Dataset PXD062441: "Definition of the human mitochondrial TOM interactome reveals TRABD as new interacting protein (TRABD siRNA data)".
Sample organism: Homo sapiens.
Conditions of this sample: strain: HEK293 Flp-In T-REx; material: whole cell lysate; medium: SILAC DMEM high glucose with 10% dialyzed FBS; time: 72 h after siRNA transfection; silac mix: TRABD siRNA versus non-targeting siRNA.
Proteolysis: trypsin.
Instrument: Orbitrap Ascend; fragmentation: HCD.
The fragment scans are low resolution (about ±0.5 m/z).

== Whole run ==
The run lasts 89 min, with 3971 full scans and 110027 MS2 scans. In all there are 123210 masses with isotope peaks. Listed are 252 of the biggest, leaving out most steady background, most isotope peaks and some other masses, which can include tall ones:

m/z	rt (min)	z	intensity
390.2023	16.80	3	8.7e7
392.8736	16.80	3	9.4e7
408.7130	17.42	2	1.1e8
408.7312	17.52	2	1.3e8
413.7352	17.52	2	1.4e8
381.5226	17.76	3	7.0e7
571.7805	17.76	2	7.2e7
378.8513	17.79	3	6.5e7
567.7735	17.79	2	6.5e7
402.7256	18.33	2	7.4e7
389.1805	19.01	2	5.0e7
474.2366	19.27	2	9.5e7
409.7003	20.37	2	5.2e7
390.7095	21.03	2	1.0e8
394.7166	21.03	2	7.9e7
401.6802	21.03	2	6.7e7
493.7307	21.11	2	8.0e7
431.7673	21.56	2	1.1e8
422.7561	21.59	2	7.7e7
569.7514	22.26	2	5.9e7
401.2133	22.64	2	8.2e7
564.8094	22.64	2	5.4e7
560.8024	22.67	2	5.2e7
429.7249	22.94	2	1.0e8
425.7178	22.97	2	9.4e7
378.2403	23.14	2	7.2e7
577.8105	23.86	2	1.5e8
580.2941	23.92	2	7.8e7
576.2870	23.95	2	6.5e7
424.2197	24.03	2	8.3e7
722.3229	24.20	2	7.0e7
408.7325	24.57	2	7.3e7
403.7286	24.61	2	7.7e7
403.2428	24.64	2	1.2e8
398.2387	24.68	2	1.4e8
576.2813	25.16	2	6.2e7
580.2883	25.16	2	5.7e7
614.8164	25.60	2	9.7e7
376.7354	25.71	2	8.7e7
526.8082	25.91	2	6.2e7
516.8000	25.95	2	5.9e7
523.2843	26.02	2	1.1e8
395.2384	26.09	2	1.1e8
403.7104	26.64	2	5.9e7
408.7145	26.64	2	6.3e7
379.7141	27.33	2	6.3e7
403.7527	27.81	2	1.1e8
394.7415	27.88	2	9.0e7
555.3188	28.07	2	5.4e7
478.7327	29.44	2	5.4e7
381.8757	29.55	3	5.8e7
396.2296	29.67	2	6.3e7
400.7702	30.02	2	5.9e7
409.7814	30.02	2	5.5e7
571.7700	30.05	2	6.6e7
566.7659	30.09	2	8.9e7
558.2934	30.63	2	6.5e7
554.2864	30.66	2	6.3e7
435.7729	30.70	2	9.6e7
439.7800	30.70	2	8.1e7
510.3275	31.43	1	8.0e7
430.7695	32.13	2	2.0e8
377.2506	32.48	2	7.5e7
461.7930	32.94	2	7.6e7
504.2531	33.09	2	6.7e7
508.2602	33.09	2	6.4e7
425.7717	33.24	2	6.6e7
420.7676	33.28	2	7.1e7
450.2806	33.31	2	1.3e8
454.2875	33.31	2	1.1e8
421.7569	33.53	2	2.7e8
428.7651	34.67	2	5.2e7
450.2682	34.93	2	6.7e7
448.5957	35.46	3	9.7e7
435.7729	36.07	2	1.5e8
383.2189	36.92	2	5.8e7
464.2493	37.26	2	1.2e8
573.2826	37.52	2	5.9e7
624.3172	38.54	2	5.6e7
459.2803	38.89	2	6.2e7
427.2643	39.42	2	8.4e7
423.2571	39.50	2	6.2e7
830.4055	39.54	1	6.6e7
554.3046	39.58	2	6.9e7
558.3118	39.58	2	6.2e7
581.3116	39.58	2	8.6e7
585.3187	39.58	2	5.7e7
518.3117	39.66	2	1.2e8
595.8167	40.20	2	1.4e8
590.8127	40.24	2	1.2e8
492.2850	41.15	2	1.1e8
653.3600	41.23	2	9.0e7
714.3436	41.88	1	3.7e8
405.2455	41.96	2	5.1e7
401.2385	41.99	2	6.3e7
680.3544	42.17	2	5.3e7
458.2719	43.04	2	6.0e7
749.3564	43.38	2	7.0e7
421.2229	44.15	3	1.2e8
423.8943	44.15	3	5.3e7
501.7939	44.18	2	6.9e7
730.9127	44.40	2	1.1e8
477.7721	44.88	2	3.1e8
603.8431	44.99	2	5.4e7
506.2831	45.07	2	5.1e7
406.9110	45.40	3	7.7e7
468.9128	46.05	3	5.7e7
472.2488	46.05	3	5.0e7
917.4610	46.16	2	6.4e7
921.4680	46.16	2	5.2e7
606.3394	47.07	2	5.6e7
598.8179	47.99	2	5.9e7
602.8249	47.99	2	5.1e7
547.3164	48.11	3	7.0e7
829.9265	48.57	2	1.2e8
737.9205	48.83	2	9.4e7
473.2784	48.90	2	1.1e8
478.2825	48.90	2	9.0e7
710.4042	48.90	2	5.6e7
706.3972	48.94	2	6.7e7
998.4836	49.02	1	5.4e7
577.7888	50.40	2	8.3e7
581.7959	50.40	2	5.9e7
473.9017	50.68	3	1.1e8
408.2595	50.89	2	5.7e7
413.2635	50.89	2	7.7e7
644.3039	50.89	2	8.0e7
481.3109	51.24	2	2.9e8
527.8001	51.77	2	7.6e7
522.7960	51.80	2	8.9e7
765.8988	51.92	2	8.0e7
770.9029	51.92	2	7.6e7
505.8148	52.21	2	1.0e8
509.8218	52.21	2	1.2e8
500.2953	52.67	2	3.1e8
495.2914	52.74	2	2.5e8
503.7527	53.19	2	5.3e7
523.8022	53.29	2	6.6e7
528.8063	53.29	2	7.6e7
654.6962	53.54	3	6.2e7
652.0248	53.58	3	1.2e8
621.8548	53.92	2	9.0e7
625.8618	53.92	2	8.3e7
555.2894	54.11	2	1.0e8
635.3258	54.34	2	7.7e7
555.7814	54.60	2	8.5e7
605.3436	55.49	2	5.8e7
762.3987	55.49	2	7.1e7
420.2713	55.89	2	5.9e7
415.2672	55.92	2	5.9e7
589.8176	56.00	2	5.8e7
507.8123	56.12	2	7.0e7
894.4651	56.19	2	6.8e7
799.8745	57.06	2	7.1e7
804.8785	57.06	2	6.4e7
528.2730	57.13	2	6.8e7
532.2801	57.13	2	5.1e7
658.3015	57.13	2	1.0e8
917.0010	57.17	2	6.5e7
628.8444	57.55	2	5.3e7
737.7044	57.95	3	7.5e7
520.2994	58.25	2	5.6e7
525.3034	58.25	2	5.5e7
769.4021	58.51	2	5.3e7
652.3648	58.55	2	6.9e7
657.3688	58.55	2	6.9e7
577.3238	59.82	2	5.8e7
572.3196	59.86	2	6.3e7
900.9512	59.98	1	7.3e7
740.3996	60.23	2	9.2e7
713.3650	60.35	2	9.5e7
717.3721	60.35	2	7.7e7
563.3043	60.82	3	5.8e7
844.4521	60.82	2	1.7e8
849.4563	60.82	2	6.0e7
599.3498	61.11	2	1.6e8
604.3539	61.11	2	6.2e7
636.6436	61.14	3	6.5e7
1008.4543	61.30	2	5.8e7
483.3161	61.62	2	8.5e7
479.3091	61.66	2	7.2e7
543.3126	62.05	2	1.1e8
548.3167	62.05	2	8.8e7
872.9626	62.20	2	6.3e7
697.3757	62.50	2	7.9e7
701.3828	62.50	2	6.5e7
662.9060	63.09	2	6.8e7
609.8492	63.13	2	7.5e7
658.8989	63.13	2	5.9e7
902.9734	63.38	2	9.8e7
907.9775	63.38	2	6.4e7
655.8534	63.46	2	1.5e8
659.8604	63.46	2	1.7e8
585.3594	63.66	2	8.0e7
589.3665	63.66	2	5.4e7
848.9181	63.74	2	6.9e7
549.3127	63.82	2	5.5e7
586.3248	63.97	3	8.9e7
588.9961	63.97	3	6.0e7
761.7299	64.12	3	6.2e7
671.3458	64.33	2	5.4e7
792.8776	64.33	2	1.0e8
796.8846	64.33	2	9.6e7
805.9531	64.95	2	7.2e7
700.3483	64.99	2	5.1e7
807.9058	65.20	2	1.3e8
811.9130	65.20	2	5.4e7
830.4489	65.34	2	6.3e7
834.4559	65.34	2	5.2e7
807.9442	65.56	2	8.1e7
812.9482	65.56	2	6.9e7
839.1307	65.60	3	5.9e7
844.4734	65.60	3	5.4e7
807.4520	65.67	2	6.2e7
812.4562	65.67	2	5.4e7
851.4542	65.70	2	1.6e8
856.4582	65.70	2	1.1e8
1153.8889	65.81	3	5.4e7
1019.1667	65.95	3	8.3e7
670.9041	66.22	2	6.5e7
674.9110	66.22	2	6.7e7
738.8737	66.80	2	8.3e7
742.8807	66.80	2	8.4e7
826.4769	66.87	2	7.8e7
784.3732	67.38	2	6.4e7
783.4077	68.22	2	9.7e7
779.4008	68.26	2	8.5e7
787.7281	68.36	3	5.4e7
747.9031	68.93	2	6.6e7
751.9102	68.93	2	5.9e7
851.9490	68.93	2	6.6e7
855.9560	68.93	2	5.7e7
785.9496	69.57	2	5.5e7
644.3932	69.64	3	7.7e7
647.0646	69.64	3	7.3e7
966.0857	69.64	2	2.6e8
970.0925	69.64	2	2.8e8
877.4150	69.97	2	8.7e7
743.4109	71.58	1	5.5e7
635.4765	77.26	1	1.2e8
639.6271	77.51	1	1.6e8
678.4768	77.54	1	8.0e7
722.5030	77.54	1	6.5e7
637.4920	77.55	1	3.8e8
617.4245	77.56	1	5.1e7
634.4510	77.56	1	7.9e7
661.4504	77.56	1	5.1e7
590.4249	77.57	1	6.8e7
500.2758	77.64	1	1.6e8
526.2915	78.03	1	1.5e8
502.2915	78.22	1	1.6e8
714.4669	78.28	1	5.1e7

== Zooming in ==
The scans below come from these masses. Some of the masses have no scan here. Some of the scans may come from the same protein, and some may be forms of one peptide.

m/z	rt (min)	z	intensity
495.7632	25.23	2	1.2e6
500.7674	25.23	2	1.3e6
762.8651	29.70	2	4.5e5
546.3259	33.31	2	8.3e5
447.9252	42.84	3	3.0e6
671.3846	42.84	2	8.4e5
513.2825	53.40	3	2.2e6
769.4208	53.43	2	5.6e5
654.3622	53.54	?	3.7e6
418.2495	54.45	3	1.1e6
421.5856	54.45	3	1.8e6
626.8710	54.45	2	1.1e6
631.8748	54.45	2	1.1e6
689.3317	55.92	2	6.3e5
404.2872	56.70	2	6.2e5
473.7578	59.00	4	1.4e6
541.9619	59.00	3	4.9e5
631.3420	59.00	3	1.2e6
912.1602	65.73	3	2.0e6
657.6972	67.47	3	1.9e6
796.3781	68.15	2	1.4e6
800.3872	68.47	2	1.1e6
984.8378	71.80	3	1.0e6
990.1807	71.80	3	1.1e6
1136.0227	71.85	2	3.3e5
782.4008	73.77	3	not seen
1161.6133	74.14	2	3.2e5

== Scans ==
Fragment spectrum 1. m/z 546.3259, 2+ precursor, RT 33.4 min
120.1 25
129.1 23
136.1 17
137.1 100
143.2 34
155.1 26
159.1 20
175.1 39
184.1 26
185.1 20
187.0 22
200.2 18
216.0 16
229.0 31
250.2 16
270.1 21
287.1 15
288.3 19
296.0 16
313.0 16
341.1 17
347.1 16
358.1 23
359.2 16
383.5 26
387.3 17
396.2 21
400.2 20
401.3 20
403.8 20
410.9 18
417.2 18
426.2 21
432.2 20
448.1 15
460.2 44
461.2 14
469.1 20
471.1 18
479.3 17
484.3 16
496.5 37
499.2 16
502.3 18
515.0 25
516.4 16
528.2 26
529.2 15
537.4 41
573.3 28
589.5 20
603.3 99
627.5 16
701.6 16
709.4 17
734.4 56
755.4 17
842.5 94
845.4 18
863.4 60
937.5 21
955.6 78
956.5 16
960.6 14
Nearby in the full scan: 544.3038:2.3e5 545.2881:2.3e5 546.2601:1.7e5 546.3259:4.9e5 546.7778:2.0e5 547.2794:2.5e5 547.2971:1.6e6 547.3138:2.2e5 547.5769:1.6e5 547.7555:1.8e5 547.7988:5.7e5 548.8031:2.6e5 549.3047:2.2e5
Fragment annotation: 155.1: y1+ +K(+8) | 270.1: y2+ +D | 496.5: y4+ +IL | 627.5: y5+ +M | 755.4: y6+ +Q | 842.5: y7+ +S | 955.6: y8+ +L | 250.2: b2+ +K(+8)L | 709.4: b6+ | 937.5: b8+ +LD | 137.1: y1-H2O+ | 479.3: y4-NH3+ | 537.4: p-H2O++ | 956.5: y8+ 13C
Proposed peptide: K(+8)LSQMILDK(+8)
Est. probability: 99%
From: 26S proteasome non-ATPase regulatory subunit 11 (PSMD11, O00231)

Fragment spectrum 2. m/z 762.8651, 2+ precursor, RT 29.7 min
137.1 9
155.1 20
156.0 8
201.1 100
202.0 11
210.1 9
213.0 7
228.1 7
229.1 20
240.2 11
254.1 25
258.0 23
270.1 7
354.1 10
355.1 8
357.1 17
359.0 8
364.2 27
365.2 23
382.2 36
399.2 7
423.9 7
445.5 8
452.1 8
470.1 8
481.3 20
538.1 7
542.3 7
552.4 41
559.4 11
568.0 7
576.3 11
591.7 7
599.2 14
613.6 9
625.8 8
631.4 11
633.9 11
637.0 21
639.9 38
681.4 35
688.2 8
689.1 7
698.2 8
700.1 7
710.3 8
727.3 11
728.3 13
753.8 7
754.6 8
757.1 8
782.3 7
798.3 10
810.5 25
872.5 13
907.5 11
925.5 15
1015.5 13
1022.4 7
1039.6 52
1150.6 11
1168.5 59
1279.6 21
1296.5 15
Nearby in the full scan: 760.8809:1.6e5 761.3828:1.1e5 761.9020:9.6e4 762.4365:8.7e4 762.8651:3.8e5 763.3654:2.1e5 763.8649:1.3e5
Fragment annotation: 155.1: y1+ +K(+8) | 254.1: y2+ +V | 382.2: y3+ +Q | 481.3: y4+ +V | 552.4: y5+ +A | 681.4: y6+ +E | 810.5: y7+ +E | 925.5: y8+ +D | 1039.6: y9+ +N | 1168.5: y10+ +E | 1296.5: y11+ +Q | 229.1: b2+ +DI | 357.1: b3+ +Q | 137.1: y1-H2O+ | 364.2: y3-H2O+ | 907.5: y8-H2O+ | 1150.6: y10-H2O+ | 1279.6: y11-NH3+ | 639.9: y11-H2O++ | 698.2: b6-NH3+ | 201.1: a2+ | 753.8: p-H2O++
Proposed peptide: DIQENDEEAVQVK(+8)
Est. probability: 99%
From: 26S proteasome non-ATPase regulatory subunit 11 (PSMD11, O00231)

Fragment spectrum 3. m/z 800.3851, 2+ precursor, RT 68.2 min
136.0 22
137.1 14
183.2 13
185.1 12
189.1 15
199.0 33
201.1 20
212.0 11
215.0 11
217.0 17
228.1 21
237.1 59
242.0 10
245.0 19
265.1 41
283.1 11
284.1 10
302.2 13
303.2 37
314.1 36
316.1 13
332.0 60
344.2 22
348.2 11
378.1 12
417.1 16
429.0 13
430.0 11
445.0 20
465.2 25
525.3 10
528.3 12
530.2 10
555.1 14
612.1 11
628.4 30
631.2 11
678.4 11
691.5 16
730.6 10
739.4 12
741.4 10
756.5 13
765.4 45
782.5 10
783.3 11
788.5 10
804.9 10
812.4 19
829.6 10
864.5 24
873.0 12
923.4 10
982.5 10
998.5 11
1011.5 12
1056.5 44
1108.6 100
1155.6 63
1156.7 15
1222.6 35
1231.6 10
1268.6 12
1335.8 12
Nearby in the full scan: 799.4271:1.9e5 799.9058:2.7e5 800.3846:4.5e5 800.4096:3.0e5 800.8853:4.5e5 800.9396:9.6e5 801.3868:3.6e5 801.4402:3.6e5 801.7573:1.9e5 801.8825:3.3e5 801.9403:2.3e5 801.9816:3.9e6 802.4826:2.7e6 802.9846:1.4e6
Fragment annotation: 302.2: y2+ +FK(+8) | 465.2: y3+ +Y | 628.4: y4+ +Y | 741.4: y5+ +I | 812.4: y6+ +A | 1056.5: y8+ +DE | 1155.6: y9+ +V | 1268.6: y10+ +I | 217.0: b2+ +DT | 332.0: b3+ +D | 445.0: b4+ +I | 923.4: y7-H2O+ | 199.0: b2-H2O+ | 314.1: b3-H2O+ | 189.1: a2+ | 417.1: a4+ | 631.2: a6+ | 136.0: imm(Y) | 1156.7: y9+ 13C
Proposed peptide: DTDIVDEAIYYFK(+8)
Est. probability: 99%
From: Actin-related protein 2/3 complex subunit 3 (ARPC3, O15145)

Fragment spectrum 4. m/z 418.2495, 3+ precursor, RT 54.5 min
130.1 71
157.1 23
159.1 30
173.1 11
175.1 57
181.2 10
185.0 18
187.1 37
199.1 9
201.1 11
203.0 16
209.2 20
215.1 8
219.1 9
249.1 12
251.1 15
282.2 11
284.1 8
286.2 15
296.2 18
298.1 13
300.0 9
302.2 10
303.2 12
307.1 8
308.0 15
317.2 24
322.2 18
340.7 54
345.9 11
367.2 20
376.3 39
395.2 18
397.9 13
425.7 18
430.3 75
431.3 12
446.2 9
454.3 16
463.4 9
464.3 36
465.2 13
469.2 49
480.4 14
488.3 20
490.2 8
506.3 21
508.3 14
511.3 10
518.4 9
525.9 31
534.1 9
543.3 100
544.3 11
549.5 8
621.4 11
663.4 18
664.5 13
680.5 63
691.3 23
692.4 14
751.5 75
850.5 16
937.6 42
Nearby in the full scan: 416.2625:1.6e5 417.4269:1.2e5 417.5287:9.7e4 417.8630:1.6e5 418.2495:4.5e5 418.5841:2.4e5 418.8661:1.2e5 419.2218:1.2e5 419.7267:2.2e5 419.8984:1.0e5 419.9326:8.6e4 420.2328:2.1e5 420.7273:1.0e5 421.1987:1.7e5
Fragment annotation: 175.1: y1+ +R | 317.2: y3+ +AA | 430.3: y4+ +L | 543.3: y5+ +L | 680.5: y6+ +H | 340.7: y6++ | 751.5: y7+ +A | 376.3: y7++ | 850.5: y8+ +V | 425.7: y8++ | 937.6: y9+ +S | 525.9: y10++ +I | 157.1: y1-H2O+ | 663.4: y6-NH3+ | 298.1: b3-H2O+ | 469.2: y9++ or b9++ | 431.3: y4+ 13C | 544.3: y5+ 13C
Proposed peptide: TTISVAHLLAAR
Est. probability: 99%
From: Protein FAM98A (FAM98A, Q8NCA5)

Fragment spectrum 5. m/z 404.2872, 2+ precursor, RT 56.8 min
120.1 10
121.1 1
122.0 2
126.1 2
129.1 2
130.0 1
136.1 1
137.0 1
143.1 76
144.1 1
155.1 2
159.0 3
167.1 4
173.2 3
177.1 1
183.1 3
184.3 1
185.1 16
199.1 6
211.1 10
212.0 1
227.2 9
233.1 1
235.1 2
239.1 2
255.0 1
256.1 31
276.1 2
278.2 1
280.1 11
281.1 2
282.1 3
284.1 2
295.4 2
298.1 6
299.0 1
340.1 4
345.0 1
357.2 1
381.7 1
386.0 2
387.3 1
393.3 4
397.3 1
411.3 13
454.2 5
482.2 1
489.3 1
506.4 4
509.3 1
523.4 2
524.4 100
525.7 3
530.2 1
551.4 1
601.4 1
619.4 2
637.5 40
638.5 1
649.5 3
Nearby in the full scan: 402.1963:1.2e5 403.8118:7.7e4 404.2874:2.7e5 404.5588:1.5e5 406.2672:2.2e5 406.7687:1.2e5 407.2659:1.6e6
Fragment annotation: 185.1: y1+ +R(+10) | 298.1: y2+ +L | 411.3: y3+ +L | 524.4: y4+ +L | 637.5: y5+ +L | 284.1: b3+ +GLL | 167.1: y1-H2O+ | 280.1: y2-H2O+ | 393.3: y3-H2O+ | 506.4: y4-H2O+ | 143.1: a2+ | 256.1: a3+ | 638.5: y5+ 13C
Proposed peptide: GLLLLLR(+10)
Est. probability: 20%
Not ruled out: GLLILLR(+10) 20%; GLILLIR(+10) 20%; GLILLLR(+10) 20%
From: Voltage-gated hydrogen channel 1 (HVCN1, Q96D96) (or a close relative), if the peptide is right

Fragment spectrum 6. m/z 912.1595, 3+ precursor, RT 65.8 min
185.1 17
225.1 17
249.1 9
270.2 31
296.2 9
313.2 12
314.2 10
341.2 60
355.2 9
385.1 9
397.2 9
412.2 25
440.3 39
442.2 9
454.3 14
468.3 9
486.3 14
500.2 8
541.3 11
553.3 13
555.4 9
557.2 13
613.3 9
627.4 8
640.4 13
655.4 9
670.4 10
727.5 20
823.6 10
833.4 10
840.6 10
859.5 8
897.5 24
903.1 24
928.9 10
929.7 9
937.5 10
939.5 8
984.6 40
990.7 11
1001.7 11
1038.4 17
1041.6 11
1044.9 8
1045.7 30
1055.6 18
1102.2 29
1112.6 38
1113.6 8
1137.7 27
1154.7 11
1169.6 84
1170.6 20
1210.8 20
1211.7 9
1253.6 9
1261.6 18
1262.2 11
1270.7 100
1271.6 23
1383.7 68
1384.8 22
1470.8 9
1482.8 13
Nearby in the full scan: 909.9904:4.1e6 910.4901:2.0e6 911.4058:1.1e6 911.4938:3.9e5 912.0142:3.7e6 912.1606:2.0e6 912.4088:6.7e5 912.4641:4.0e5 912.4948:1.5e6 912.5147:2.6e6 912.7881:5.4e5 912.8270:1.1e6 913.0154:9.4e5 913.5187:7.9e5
Fragment annotation: 640.4: y8+ | 939.5: y11+ +SVI | 823.6: y17++ | 937.5: y19++ +EV | 1045.7: y21++ +SE | 1102.2: y22++ +L | 1137.7: y23++ +A | 1261.6: y25++ +TF | 990.7: b9+ | 1154.7: b22++ | 225.1: y2-NH3+ | 296.2: b3-H2O+ | 627.4: b6-H2O+ | 185.1: a2+
Proposed peptide: VLTFALSEEVR(+10)PQDTVSVIGGVAGGSK(+8)
Est. probability: 99%
From: Puromycin-sensitive aminopeptidase (NPEPPS, P55786)

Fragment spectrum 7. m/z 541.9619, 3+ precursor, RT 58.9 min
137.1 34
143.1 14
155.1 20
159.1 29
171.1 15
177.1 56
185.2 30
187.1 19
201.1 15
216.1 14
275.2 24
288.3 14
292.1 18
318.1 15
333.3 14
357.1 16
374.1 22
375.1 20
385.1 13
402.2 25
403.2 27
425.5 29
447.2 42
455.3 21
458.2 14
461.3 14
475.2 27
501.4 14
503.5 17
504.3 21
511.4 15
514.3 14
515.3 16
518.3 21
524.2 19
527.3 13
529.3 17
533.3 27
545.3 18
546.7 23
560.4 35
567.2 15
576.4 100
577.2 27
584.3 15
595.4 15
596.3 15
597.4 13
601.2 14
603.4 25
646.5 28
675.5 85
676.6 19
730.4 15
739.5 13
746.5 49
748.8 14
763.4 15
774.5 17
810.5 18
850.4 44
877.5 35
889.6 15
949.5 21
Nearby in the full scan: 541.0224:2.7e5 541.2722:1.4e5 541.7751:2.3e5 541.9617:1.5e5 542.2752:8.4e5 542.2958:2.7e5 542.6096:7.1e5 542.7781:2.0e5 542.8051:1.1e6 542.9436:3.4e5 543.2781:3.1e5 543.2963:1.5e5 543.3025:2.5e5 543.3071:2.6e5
Fragment annotation: 576.4: y5+ | 675.5: y6+ +V | 774.5: y7+ +V | 889.6: y8+ +D | 646.5: y12++ | 333.3: b2+ +(cam)-FK | 850.4: b7+ | 949.5: b8+ +V | 739.5: b13++ | 560.4: y10-H2O++ | 177.1: a1+ | 475.2: y4+ or b8++ | 577.2: y5+ 13C | 676.6: y6+ 13C
Proposed peptide: (cam)-FKGPFTDVVTTNLK
Est. probability: 55%
Not ruled out: FK(cam)GPFTDVVTTNLK 10%; FKGPFTD(cam)VVTTNLK 10%
From: Vesicle-associated membrane protein-associated protein A (VAPA, Q9P0L0), if the peptide is right

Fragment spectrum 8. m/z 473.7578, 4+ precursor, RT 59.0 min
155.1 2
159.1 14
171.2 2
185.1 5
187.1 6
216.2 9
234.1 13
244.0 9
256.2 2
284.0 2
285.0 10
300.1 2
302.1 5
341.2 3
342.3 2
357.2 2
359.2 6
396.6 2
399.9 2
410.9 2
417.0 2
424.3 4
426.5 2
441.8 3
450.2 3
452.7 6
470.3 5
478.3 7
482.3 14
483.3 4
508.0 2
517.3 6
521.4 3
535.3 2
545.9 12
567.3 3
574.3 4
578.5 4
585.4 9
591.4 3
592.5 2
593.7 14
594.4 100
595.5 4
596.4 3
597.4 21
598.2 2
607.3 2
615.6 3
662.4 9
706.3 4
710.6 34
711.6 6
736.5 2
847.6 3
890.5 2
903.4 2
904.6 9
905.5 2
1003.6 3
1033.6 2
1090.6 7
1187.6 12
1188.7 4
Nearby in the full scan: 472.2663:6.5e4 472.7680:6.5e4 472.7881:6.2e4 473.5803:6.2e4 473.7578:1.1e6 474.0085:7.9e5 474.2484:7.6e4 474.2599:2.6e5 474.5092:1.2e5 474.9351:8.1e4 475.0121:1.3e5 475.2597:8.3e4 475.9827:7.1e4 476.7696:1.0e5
Fragment annotation: 185.1: y1+ +R(+10) | 482.3: y4+ +ALL | 597.4: y5+ +D | 710.6: y6+ +L | 847.6: y7+ +H | 904.6: y8+ +G | 452.7: y8++ | 1033.6: y9+ +E | 517.3: y9++ | 1090.6: y10+ +G | 545.9: y10++ | 1187.6: y11+ +P | 594.4: y11++ | 662.4: y12++ +K(+8) | 171.2: b2+ +LG | 357.2: b3+ +W | 585.4: y11-H2O++ | 159.1: imm(W) | 483.3: y4+ 13C | 598.2: y5+ 13C | 711.6: y6+ 13C | 905.5: y8+ 13C | 1188.7: y11+ 13C
Proposed peptide: LGWDPK(+8)PGEGHLDALLR(+10)
Est. probability: 99%
From: Puromycin-sensitive aminopeptidase (NPEPPS, P55786)

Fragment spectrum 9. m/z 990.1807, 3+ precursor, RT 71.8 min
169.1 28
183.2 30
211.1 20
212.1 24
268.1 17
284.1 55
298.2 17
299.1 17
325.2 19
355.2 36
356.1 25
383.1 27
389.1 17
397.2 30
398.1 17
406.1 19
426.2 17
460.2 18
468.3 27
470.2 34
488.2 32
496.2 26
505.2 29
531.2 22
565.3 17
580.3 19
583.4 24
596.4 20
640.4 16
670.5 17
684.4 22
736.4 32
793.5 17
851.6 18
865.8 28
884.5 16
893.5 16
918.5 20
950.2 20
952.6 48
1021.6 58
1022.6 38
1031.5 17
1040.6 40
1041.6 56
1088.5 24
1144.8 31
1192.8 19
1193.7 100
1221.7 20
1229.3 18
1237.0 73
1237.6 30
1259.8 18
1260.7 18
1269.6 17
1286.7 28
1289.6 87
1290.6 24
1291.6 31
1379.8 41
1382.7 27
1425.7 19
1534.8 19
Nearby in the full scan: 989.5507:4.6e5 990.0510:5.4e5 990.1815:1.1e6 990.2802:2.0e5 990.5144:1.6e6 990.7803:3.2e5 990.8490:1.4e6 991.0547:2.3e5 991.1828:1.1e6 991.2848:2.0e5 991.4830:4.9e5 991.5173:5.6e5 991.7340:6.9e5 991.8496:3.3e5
Fragment annotation: 212.1: y2+ +GK(+8) | 488.2: y4+ +FE | 736.4: y6+ +FT | 851.6: y7+ +D | 426.2: y7++ | 1192.8: y10+ +DLL | 1289.6: y11+ +P | 1425.7: y12+ +K(+8) | 950.2: y16++ | 1031.5: y17++ +Y | 1088.5: y18++ +N | 1144.8: y19++ +I | 1193.7: y20++ +P | 1237.0: y21++ +S | 1286.7: y22++ +V | 952.6: y25+++ +PAD | 211.1: b2+ +LP | 397.2: b4+ +AD | 496.2: b5+ +V | 583.4: b6+ +S | 793.5: b8+ +PI | 565.3: b6-H2O+ | 183.2: a2+ | 468.3: a5+ | 1290.6: y11+ 13C
Proposed peptide: LPADVSPINYSLC(cam)LK(+8)PDLLDFTFEGK(+8)
Est. probability: 99%
From: Puromycin-sensitive aminopeptidase (NPEPPS, P55786)

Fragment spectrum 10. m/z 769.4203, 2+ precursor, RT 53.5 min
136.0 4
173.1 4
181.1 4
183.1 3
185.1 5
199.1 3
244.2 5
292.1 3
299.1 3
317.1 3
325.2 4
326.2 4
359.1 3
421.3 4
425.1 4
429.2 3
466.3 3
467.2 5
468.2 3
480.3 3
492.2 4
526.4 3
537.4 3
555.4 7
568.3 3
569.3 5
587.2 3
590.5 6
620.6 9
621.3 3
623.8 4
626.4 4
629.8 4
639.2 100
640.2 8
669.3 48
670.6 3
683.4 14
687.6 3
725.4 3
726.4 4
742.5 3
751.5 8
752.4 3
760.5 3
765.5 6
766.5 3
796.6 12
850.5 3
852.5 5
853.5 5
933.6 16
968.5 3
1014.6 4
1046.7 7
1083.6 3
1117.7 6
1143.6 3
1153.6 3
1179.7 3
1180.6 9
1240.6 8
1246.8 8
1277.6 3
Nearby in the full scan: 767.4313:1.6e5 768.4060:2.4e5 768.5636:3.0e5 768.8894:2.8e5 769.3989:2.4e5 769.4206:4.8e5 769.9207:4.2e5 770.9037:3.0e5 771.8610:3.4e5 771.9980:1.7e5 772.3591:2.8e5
Fragment annotation: 185.1: y1+ +R(+10) | 626.4: y5+ | 683.4: y6+ +G | 796.6: y7+ +L | 933.6: y8+ +H | 1046.7: y9+ +L | 1117.7: y10+ +A | 1246.8: y11+ +E | 292.1: b2+ +YQ | 421.3: b3+ +E | 492.2: b4+ +A | 742.5: b6+ +LH | 1240.6: b11+ | 725.4: b6-NH3+ | 760.5: p-H2O++
Proposed peptide: YQEALHLGSQLLR(+10)
Est. probability: 99%
From: 26S proteasome non-ATPase regulatory subunit 11 (PSMD11, O00231)

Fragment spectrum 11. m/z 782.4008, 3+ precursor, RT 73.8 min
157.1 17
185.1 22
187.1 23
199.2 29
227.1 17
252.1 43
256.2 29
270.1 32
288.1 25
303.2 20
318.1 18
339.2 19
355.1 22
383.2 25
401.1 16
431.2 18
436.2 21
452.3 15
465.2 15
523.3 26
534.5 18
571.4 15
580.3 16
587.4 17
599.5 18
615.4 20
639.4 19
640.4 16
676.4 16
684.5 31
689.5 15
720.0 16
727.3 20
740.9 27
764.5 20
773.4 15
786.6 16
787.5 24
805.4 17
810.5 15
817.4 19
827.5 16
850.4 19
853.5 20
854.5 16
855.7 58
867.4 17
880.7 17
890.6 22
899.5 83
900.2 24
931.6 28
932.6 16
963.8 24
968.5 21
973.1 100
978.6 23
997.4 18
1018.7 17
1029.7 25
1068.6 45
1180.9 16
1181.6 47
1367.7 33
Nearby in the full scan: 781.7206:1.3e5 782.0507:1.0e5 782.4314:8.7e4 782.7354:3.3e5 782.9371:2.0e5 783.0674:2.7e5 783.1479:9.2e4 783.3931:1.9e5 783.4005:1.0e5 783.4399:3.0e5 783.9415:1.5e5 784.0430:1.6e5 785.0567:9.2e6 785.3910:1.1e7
Fragment annotation: 252.1: y2+ +PK(+8) | 339.2: y3+ +S | 436.2: y4+ +P | 523.3: y5+ +S | 817.4: y7+ +FF | 931.6: y8+ +N | 1068.6: y9+ +H | 1181.6: y10+ +L | 1367.7: y12+ +SV | 684.5: y12++ | 740.9: y13++ +L | 805.4: y14++ +E | 855.7: y15++ +T | 899.5: y16++ +S | 973.1: y17++ +F | 1029.7: y18++ +L | 288.1: b3+ +ESA | 401.1: b4+ +L | 978.6: b9+ | 639.4: b12++ +SVL | 890.6: y16-H2O++ | 199.2: b2-H2O+ | 270.1: b3-H2O+ | 383.2: b4-H2O+ | 932.6: y8+ 13C
Proposed peptide: ESALFSTELSVLHNFFSPSPK(+8)
Est. probability: 99%
From: Isoform 2 of Negative elongation factor B (NELFB, Q8WX92-2) (or a close relative)

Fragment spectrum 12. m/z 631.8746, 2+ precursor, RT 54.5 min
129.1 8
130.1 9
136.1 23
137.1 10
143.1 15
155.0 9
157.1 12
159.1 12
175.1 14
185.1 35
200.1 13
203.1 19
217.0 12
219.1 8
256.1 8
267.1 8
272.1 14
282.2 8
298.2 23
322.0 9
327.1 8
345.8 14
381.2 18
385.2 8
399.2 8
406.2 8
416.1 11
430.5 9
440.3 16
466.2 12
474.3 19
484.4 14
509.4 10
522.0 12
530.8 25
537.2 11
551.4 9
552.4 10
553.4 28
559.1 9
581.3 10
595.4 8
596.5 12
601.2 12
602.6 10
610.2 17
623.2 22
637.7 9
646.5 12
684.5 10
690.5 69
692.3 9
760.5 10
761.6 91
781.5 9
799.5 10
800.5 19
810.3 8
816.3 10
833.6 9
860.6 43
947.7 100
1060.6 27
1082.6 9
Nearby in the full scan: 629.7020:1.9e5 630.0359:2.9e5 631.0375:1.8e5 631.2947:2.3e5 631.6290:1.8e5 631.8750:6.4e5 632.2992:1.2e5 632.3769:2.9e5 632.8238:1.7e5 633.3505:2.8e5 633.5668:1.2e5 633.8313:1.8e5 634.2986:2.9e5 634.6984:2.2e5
Relative to scan 4, this peptide measures about 10.01 Da heavier. Shifted by that mass, divided by the ion's charge: scan 4's y1+ to 185.1, y4+ to 440.3, y5+ to 553.4, y6+ to 690.5, y6++ to 345.8.
Fragment annotation: 185.1: y1+ +R(+10) | 256.1: y2+ +A | 440.3: y4+ +LA | 553.4: y5+ +L | 690.5: y6+ +H | 345.8: y6++ | 761.6: y7+ +A | 381.2: y7++ | 860.6: y8+ +V | 947.7: y9+ +S | 203.1: b2+ +TT | 298.2: b3-H2O+ | 385.2: b4-H2O+ | 484.4: b5-H2O+ | 692.3: b7-H2O+ | 175.1: a2+ | 474.3: a5+ or y9++ | 530.8: y10++ or b11-H2O++ | 1060.6: y10+ or b11-H2O+ | 623.2: p-H2O++
Proposed peptide: TTISVAHLLAAR(+10)
Est. probability: 99%
From: Protein FAM98A (FAM98A, Q8NCA5)

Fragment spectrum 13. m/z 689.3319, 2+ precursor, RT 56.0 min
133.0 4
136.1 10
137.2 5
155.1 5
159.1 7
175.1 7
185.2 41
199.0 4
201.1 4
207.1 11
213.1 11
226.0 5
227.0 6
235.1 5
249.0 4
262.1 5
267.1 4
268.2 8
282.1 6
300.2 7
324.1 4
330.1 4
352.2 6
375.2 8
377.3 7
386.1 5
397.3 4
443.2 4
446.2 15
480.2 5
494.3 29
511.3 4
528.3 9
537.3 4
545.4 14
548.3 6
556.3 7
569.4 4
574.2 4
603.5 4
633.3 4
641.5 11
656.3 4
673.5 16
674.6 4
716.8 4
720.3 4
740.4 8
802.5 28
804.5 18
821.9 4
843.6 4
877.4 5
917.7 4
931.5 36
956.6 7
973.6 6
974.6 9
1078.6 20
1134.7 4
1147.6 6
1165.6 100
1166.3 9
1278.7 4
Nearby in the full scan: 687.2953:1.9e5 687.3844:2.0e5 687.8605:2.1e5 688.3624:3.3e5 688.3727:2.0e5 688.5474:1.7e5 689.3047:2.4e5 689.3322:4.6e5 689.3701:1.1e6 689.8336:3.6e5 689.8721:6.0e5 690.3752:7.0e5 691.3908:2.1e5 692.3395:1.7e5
Fragment annotation: 155.1: y1+ +K(+8) | 268.2: y2+ +I | 397.3: y3+ +E | 494.3: y4+ +P | 641.5: y5+ +F | 804.5: y6+ +Y | 917.7: y7+ +I | 974.6: y8+ +G | 1134.7: y9+ +C(cam) | 574.2: b5+ | 956.6: y8-H2O+ | 226.0: b2-H2O+ | 386.1: b3-H2O+ | 443.2: b4-H2O+ | 556.3: b5-H2O+ | 720.3: b6-NH3+ | 136.1: imm(Y)
Proposed peptide: ENC(cam)GIYFPEIK(+8)
Est. probability: 99%
From: 5'-nucleotidase domain-containing protein 1 (NT5DC1, Q5TFE4)

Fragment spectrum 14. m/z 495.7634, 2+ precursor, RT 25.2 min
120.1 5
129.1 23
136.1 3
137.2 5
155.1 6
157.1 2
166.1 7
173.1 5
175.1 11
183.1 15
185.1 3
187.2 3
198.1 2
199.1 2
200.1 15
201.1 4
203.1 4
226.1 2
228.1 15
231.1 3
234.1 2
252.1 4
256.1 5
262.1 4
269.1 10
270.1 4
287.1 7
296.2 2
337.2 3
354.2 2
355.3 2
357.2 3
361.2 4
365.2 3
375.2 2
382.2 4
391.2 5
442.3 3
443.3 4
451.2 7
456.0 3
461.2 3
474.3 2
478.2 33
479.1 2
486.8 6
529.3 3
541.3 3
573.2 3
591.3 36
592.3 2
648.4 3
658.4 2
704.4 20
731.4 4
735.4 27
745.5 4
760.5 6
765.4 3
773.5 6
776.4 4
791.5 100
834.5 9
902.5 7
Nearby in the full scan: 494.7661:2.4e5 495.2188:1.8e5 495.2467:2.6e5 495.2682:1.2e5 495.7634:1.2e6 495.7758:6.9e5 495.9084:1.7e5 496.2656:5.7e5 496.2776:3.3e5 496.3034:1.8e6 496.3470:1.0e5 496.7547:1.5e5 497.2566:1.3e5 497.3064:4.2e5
Fragment annotation: 175.1: y1+ +R | 391.2: y3+ +TD | 478.2: y4+ +S | 591.3: y5+ +L | 704.4: y6+ +L | 791.5: y7+ +S | 200.1: b2+ +AQ | 287.1: b3+ +S | 157.1: y1-H2O+ | 461.2: y4-NH3+ | 773.5: y7-H2O+ | 902.5: y8-NH3+ | 183.1: b2-NH3+ | 269.1: b3-H2O+ | 382.2: b4-H2O+ | 479.1: y4+ 13C | 592.3: y5+ 13C
Proposed peptide: AQSLLSTDR
Est. probability: 99%
From: 26S proteasome non-ATPase regulatory subunit 11 (PSMD11, O00231)

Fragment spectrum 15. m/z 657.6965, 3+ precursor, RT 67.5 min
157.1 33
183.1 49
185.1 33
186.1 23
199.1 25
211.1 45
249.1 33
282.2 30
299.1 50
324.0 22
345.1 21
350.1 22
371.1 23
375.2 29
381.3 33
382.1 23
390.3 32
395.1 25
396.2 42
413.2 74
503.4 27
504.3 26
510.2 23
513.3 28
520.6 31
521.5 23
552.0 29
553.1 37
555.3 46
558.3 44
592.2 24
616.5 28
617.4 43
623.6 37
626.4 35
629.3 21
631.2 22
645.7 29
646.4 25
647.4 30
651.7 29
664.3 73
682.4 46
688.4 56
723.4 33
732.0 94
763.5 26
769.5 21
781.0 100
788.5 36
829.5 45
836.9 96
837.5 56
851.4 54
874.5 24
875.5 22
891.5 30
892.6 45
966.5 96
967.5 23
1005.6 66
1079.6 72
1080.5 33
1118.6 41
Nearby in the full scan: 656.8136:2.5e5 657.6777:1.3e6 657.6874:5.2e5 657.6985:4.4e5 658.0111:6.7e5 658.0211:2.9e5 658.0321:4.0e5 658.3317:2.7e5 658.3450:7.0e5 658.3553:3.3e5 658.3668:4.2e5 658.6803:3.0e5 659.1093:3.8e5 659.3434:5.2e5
Fragment annotation: 185.1: y1+ +R(+10) | 513.3: y5+ | 626.4: y6+ +L | 763.5: y7+ +H | 891.5: y8+ +Q | 1005.6: y9+ +N | 503.4: y9++ | 1118.6: y10+ +I | 616.5: y11++ +L | 732.0: y13++ +C(cam)A | 788.5: y14++ +L | 836.9: y15++ +P | 558.3: y15+++ | 299.1: b3+ +QGI | 396.2: b4+ +P | 966.5: b9+ | 874.5: y8-NH3+ | 282.2: b3-NH3+ | 967.5: b9+ 13C
Proposed peptide: QGIPLC(cam)ALINQHLSGLAR(+10)
Est. probability: 99%
From: Phosducin-like protein 3 (PDCL3, Q9H2J4)

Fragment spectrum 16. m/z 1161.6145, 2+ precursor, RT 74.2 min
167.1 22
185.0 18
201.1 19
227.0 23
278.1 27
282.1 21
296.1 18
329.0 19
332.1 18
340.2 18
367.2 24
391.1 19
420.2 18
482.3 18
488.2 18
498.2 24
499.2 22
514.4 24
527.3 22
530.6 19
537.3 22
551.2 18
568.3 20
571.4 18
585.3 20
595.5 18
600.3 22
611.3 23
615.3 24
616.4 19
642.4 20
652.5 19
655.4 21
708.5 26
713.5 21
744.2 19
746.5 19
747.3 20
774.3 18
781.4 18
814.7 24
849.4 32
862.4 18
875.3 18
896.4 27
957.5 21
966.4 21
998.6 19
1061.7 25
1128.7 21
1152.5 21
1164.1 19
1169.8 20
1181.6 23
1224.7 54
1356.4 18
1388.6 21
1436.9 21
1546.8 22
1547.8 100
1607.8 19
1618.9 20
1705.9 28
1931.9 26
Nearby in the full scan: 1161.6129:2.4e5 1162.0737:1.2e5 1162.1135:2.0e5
Fragment annotation: 367.2: y3+ +LVK(+8) | 514.4: y4+ +F | 642.4: y5+ +Q | 713.5: y6+ +A | 1061.7: y9+ +NSF | 1224.7: y10+ +Y | 1547.8: y13+ +PLI | 1618.9: y14+ +A | 1705.9: y15+ +S | 1931.9: y17+ +PE | 966.4: y17++ | 278.1: b2+ +YN | 391.1: b3+ +L | 488.2: b4+ +P | 600.3: b5-NH3+ | 747.3: a7+ | 957.5: a9+ | 1152.5: p-H2O++
Proposed peptide: YNLPESAPLIYNSFAQFLVK(+8)
Est. probability: 99%
From: 5'-nucleotidase domain-containing protein 1 (NT5DC1, Q5TFE4)

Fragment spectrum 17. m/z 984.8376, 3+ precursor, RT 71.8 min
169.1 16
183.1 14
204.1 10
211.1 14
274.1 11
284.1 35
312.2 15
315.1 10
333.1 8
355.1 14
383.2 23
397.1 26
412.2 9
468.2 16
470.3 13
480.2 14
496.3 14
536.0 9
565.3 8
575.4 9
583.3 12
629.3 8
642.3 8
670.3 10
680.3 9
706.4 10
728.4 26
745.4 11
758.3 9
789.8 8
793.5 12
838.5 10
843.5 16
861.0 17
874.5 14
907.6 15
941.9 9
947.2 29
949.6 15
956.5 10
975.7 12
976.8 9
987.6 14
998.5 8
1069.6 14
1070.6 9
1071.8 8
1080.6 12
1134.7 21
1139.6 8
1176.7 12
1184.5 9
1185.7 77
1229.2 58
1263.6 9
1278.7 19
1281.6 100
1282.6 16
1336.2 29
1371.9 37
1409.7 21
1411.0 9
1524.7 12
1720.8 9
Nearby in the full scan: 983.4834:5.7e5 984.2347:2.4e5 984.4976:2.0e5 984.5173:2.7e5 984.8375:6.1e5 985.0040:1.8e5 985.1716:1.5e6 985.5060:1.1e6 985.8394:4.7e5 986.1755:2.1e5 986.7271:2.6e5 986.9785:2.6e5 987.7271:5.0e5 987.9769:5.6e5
Relative to scan 9, the neutral mass is about 16.03 Da lighter. Shared peaks include scan 9's b2+, b4+, b5+, b6+ and b8+. Moved by the same mass, divided by the ion's charge: that scan's y12+ to 1409.7, y16++ to 941.9, y18++ to 1080.6, y20++ to 1185.7, y21++ to 1229.2.
Fragment annotation: 204.1: y2+ +GK | 333.1: y3+ +E | 480.2: y4+ +F | 728.4: y6+ +FT | 843.5: y7+ +D | 956.5: y8+ +L | 1069.6: y9+ +L | 1184.5: y10+ +D | 1281.6: y11+ +P | 1409.7: y12+ +K | 941.9: y16++ | 1080.6: y18++ +NY | 1185.7: y20++ +PI | 1229.2: y21++ +S | 1278.7: y22++ +V | 1336.2: y23++ +D | 1371.9: y24++ +A | 947.2: y25+++ +P | 211.1: b2+ +LP | 397.1: b4+ +AD | 496.3: b5+ +V | 583.3: b6+ +S | 680.3: b7+ +P | 793.5: b8+ +I | 907.6: b9+ +N | 315.1: y3-H2O+ | 1263.6: y11-H2O+ | 1176.7: y20-H2O++ | 565.3: b6-H2O+ | 1139.6: b11-H2O+ | 183.1: a2+ | 1282.6: y11+ 13C
Proposed peptide: LPADVSPINYSLC(cam)LKPDLLDFTFEGK
Est. probability: 99%
From: Puromycin-sensitive aminopeptidase (NPEPPS, P55786)

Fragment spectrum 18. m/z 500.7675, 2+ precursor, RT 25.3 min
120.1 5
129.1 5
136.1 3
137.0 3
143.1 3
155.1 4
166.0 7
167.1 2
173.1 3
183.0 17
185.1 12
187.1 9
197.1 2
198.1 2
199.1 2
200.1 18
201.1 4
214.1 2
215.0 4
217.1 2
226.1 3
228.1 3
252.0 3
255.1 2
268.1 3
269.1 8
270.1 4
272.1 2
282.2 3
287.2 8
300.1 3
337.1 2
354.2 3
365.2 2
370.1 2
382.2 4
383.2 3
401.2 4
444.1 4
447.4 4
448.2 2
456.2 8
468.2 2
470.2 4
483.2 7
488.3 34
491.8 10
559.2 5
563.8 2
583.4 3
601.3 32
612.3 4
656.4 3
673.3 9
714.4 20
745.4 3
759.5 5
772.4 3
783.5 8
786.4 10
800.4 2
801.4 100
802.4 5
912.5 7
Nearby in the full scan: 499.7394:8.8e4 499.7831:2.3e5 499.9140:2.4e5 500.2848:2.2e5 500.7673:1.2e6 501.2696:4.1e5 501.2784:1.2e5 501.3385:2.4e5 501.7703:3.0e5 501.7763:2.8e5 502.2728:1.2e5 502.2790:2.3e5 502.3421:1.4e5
Against scan 14, this peptide measures about 10.01 Da heavier. The peaks in common include scan 14's b2+ and b3+. Moved by the same mass: scan 14's y1+ to 185.1, y3+ to 401.2, y4+ to 488.3, y5+ to 601.3, y6+ to 714.4.
Fragment annotation: 185.1: y1+ +R(+10) | 300.1: y2+ +D | 401.2: y3+ +T | 488.3: y4+ +S | 601.3: y5+ +L | 714.4: y6+ +L | 801.4: y7+ +S | 200.1: b2+ +AQ | 287.2: b3+ +S | 282.2: y2-H2O+ | 470.2: y4-H2O+ | 783.5: y7-H2O+ | 912.5: y8-NH3+ | 183.0: b2-NH3+ | 269.1: b3-H2O+ | 382.2: b4-H2O+ | 673.3: a7+ | 491.8: p-H2O++ | 802.4: y7+ 13C
Proposed peptide: AQSLLSTDR(+10)
Est. probability: 99%
From: 26S proteasome non-ATPase regulatory subunit 11 (PSMD11, O00231)

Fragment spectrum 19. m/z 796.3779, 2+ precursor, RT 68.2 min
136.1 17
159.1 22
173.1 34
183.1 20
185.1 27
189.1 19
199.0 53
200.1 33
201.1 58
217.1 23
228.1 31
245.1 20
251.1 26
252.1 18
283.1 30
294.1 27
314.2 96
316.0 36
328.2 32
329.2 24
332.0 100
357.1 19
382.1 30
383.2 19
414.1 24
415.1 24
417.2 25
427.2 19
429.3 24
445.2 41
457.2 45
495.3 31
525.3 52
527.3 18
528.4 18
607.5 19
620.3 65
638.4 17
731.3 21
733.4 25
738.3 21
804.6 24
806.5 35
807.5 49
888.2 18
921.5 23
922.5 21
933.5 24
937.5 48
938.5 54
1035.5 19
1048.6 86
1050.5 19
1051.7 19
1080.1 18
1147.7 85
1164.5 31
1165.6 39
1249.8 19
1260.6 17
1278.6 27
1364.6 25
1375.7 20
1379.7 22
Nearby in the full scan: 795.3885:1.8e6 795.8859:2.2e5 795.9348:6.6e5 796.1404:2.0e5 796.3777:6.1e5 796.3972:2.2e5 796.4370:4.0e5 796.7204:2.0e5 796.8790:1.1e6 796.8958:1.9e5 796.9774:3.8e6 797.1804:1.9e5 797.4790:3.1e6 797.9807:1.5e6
Against scan 3, the neutral mass is about 8.01 Da lighter. Shared peaks include scan 3's b2+, b3+ and b4+. Moved by the same mass: scan 3's y2+ to 294.1, y3+ to 457.2, y4+ to 620.3, y5+ to 733.4, y6+ to 804.6.
Fragment annotation: 294.1: y2+ +FK | 457.2: y3+ +Y | 620.3: y4+ +Y | 733.4: y5+ +I | 804.6: y6+ +A | 933.5: y7+ +E | 1048.6: y8+ +D | 1147.7: y9+ +V | 1260.6: y10+ +I | 1375.7: y11+ +D | 217.1: b2+ +DT | 332.0: b3+ +D | 445.2: b4+ +I | 199.0: b2-H2O+ | 314.2: b3-H2O+ | 427.2: b4-H2O+ | 527.3: b5-NH3+ | 189.1: a2+ | 417.2: a4+ | 136.1: imm(Y)
Proposed peptide: DTDIVDEAIYYFK
Est. probability: 99%
From: Actin-related protein 2/3 complex subunit 3 (ARPC3, O15145)

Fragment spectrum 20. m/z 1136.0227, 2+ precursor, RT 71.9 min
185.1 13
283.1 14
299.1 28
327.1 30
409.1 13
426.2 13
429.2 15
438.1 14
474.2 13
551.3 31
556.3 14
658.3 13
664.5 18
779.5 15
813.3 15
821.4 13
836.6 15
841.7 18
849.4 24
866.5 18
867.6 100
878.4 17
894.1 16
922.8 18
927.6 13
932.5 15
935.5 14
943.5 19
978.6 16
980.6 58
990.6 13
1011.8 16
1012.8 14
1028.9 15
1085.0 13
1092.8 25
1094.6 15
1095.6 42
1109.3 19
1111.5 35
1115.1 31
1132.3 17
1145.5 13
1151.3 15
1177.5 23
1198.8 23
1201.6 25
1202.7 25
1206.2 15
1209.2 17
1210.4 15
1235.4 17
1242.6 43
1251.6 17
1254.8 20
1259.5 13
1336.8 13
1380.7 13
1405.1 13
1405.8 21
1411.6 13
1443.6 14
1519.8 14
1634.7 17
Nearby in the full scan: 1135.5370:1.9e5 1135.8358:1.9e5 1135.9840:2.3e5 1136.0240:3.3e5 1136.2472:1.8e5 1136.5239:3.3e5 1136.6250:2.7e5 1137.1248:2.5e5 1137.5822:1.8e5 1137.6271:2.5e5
Fragment annotation: 185.1: y1+ +R(+10) | 867.6: y8+ | 980.6: y9+ +L | 1095.6: y10+ +D | 1242.6: y11+ +F | 1405.8: y12+ +Y | 1519.8: y13+ +N | 1634.7: y14+ +D | 327.1: b2+ +YY | 474.2: b3+ +F | 866.5: b6+ +YDN | 299.1: a2+ | 849.4: b6-NH3+ or y8-H2O+
Proposed peptide: YYFYDNYFDLPGALLC(cam)AR(+10)
Est. probability: 99%
From: 5'-nucleotidase domain-containing protein 1 (NT5DC1, Q5TFE4)

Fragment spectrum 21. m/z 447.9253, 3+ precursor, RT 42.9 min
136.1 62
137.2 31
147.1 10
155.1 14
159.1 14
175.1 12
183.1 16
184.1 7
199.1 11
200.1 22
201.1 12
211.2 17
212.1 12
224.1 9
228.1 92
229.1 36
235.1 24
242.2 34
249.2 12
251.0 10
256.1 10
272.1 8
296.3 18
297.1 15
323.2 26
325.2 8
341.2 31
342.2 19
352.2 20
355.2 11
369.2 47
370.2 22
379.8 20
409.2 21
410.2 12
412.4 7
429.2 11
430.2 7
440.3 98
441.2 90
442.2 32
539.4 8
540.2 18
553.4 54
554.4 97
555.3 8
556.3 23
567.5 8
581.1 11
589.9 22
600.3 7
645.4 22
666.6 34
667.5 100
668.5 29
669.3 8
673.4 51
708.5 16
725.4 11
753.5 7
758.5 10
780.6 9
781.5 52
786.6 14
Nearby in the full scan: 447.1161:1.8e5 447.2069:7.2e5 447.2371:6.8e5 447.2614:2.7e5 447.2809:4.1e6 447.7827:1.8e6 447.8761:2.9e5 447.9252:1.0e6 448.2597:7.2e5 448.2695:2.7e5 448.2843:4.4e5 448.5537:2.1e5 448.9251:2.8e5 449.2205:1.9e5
Fragment annotation: 155.1: y1+ +K(+8) | 242.2: y2+ +S | 355.2: y3+ +I | 556.3: y5+ +NS | 540.2: y9++ | 589.9: y10++ +V | 429.2: b3+ +YVR(+10) | 673.4: b5+ +PF | 786.6: b6+ +L | 412.4: b3-NH3+ | 235.1: a2+ | 136.1: imm(Y)
Proposed peptide: YVR(+10)PFLNSISK(+8)
Est. probability: 99%
From: 26S proteasome non-ATPase regulatory subunit 11 (PSMD11, O00231)

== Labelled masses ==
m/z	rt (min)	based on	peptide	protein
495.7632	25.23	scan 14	AQSLLSTDR	PSMD11
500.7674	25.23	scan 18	AQSLLSTDR(+10)	PSMD11
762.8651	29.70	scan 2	DIQENDEEAVQVK(+8)	PSMD11
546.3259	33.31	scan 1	K(+8)LSQMILDK(+8)	PSMD11
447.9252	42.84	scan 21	YVR(+10)PFLNSISK(+8)	PSMD11
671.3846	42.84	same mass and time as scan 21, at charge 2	YVR(+10)PFLNSISK(+8)	PSMD11
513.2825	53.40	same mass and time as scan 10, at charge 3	YQEALHLGSQLLR(+10)	PSMD11
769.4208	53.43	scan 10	YQEALHLGSQLLR(+10)	PSMD11
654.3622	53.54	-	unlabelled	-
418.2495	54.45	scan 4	TTISVAHLLAAR	FAM98A
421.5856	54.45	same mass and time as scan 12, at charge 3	TTISVAHLLAAR(+10)	FAM98A
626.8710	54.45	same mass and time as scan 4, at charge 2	TTISVAHLLAAR	FAM98A
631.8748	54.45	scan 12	TTISVAHLLAAR(+10)	FAM98A
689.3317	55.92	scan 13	ENC(cam)GIYFPEIK(+8)	NT5DC1
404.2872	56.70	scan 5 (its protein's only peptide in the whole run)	GLLLLLR(+10) (only a guess)	HVCN1 (or a close relative), if the peptide is right (rests on one peptide)
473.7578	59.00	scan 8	LGWDPK(+8)PGEGHLDALLR(+10)	NPEPPS
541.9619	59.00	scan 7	(cam)-FKGPFTDVVTTNLK (uncertain)	VAPA, if the peptide is right
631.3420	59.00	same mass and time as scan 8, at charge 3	LGWDPK(+8)PGEGHLDALLR(+10)	NPEPPS
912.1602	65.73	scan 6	VLTFALSEEVR(+10)PQDTVSVIGGVAGGSK(+8)	NPEPPS
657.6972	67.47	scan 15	QGIPLC(cam)ALINQHLSGLAR(+10)	PDCL3
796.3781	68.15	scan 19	DTDIVDEAIYYFK	ARPC3
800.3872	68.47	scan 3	DTDIVDEAIYYFK(+8)	ARPC3
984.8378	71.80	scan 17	LPADVSPINYSLC(cam)LKPDLLDFTFEGK	NPEPPS
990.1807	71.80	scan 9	LPADVSPINYSLC(cam)LK(+8)PDLLDFTFEGK(+8)	NPEPPS
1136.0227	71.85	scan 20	YYFYDNYFDLPGALLC(cam)AR(+10)	NT5DC1
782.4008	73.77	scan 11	ESALFSTELSVLHNFFSPSPK(+8)	NELFB (or a close relative)
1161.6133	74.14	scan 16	YNLPESAPLIYNSFAQFLVK(+8)	NT5DC1

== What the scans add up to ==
- Scans 1, 2, 10, 14, 18 and 21: 5 peptides of 26S proteasome non-ATPase regulatory subunit 11 (PSMD11, O00231). These scans cover residues 12-20, 34-46, 72-82, 143-155 and 364-372 of its 422 residues.
- Scans 6, 8, 9 and 17: 3 peptides of Puromycin-sensitive aminopeptidase (NPEPPS, P55786). These scans cover residues 54-79, 690-706 and 795-821 of its 919 residues.
- Scans 13, 16 and 20: 3 peptides of 5'-nucleotidase domain-containing protein 1 (NT5DC1, Q5TFE4). These scans cover residues 24-43, 124-141 and 177-187 of its 455 residues.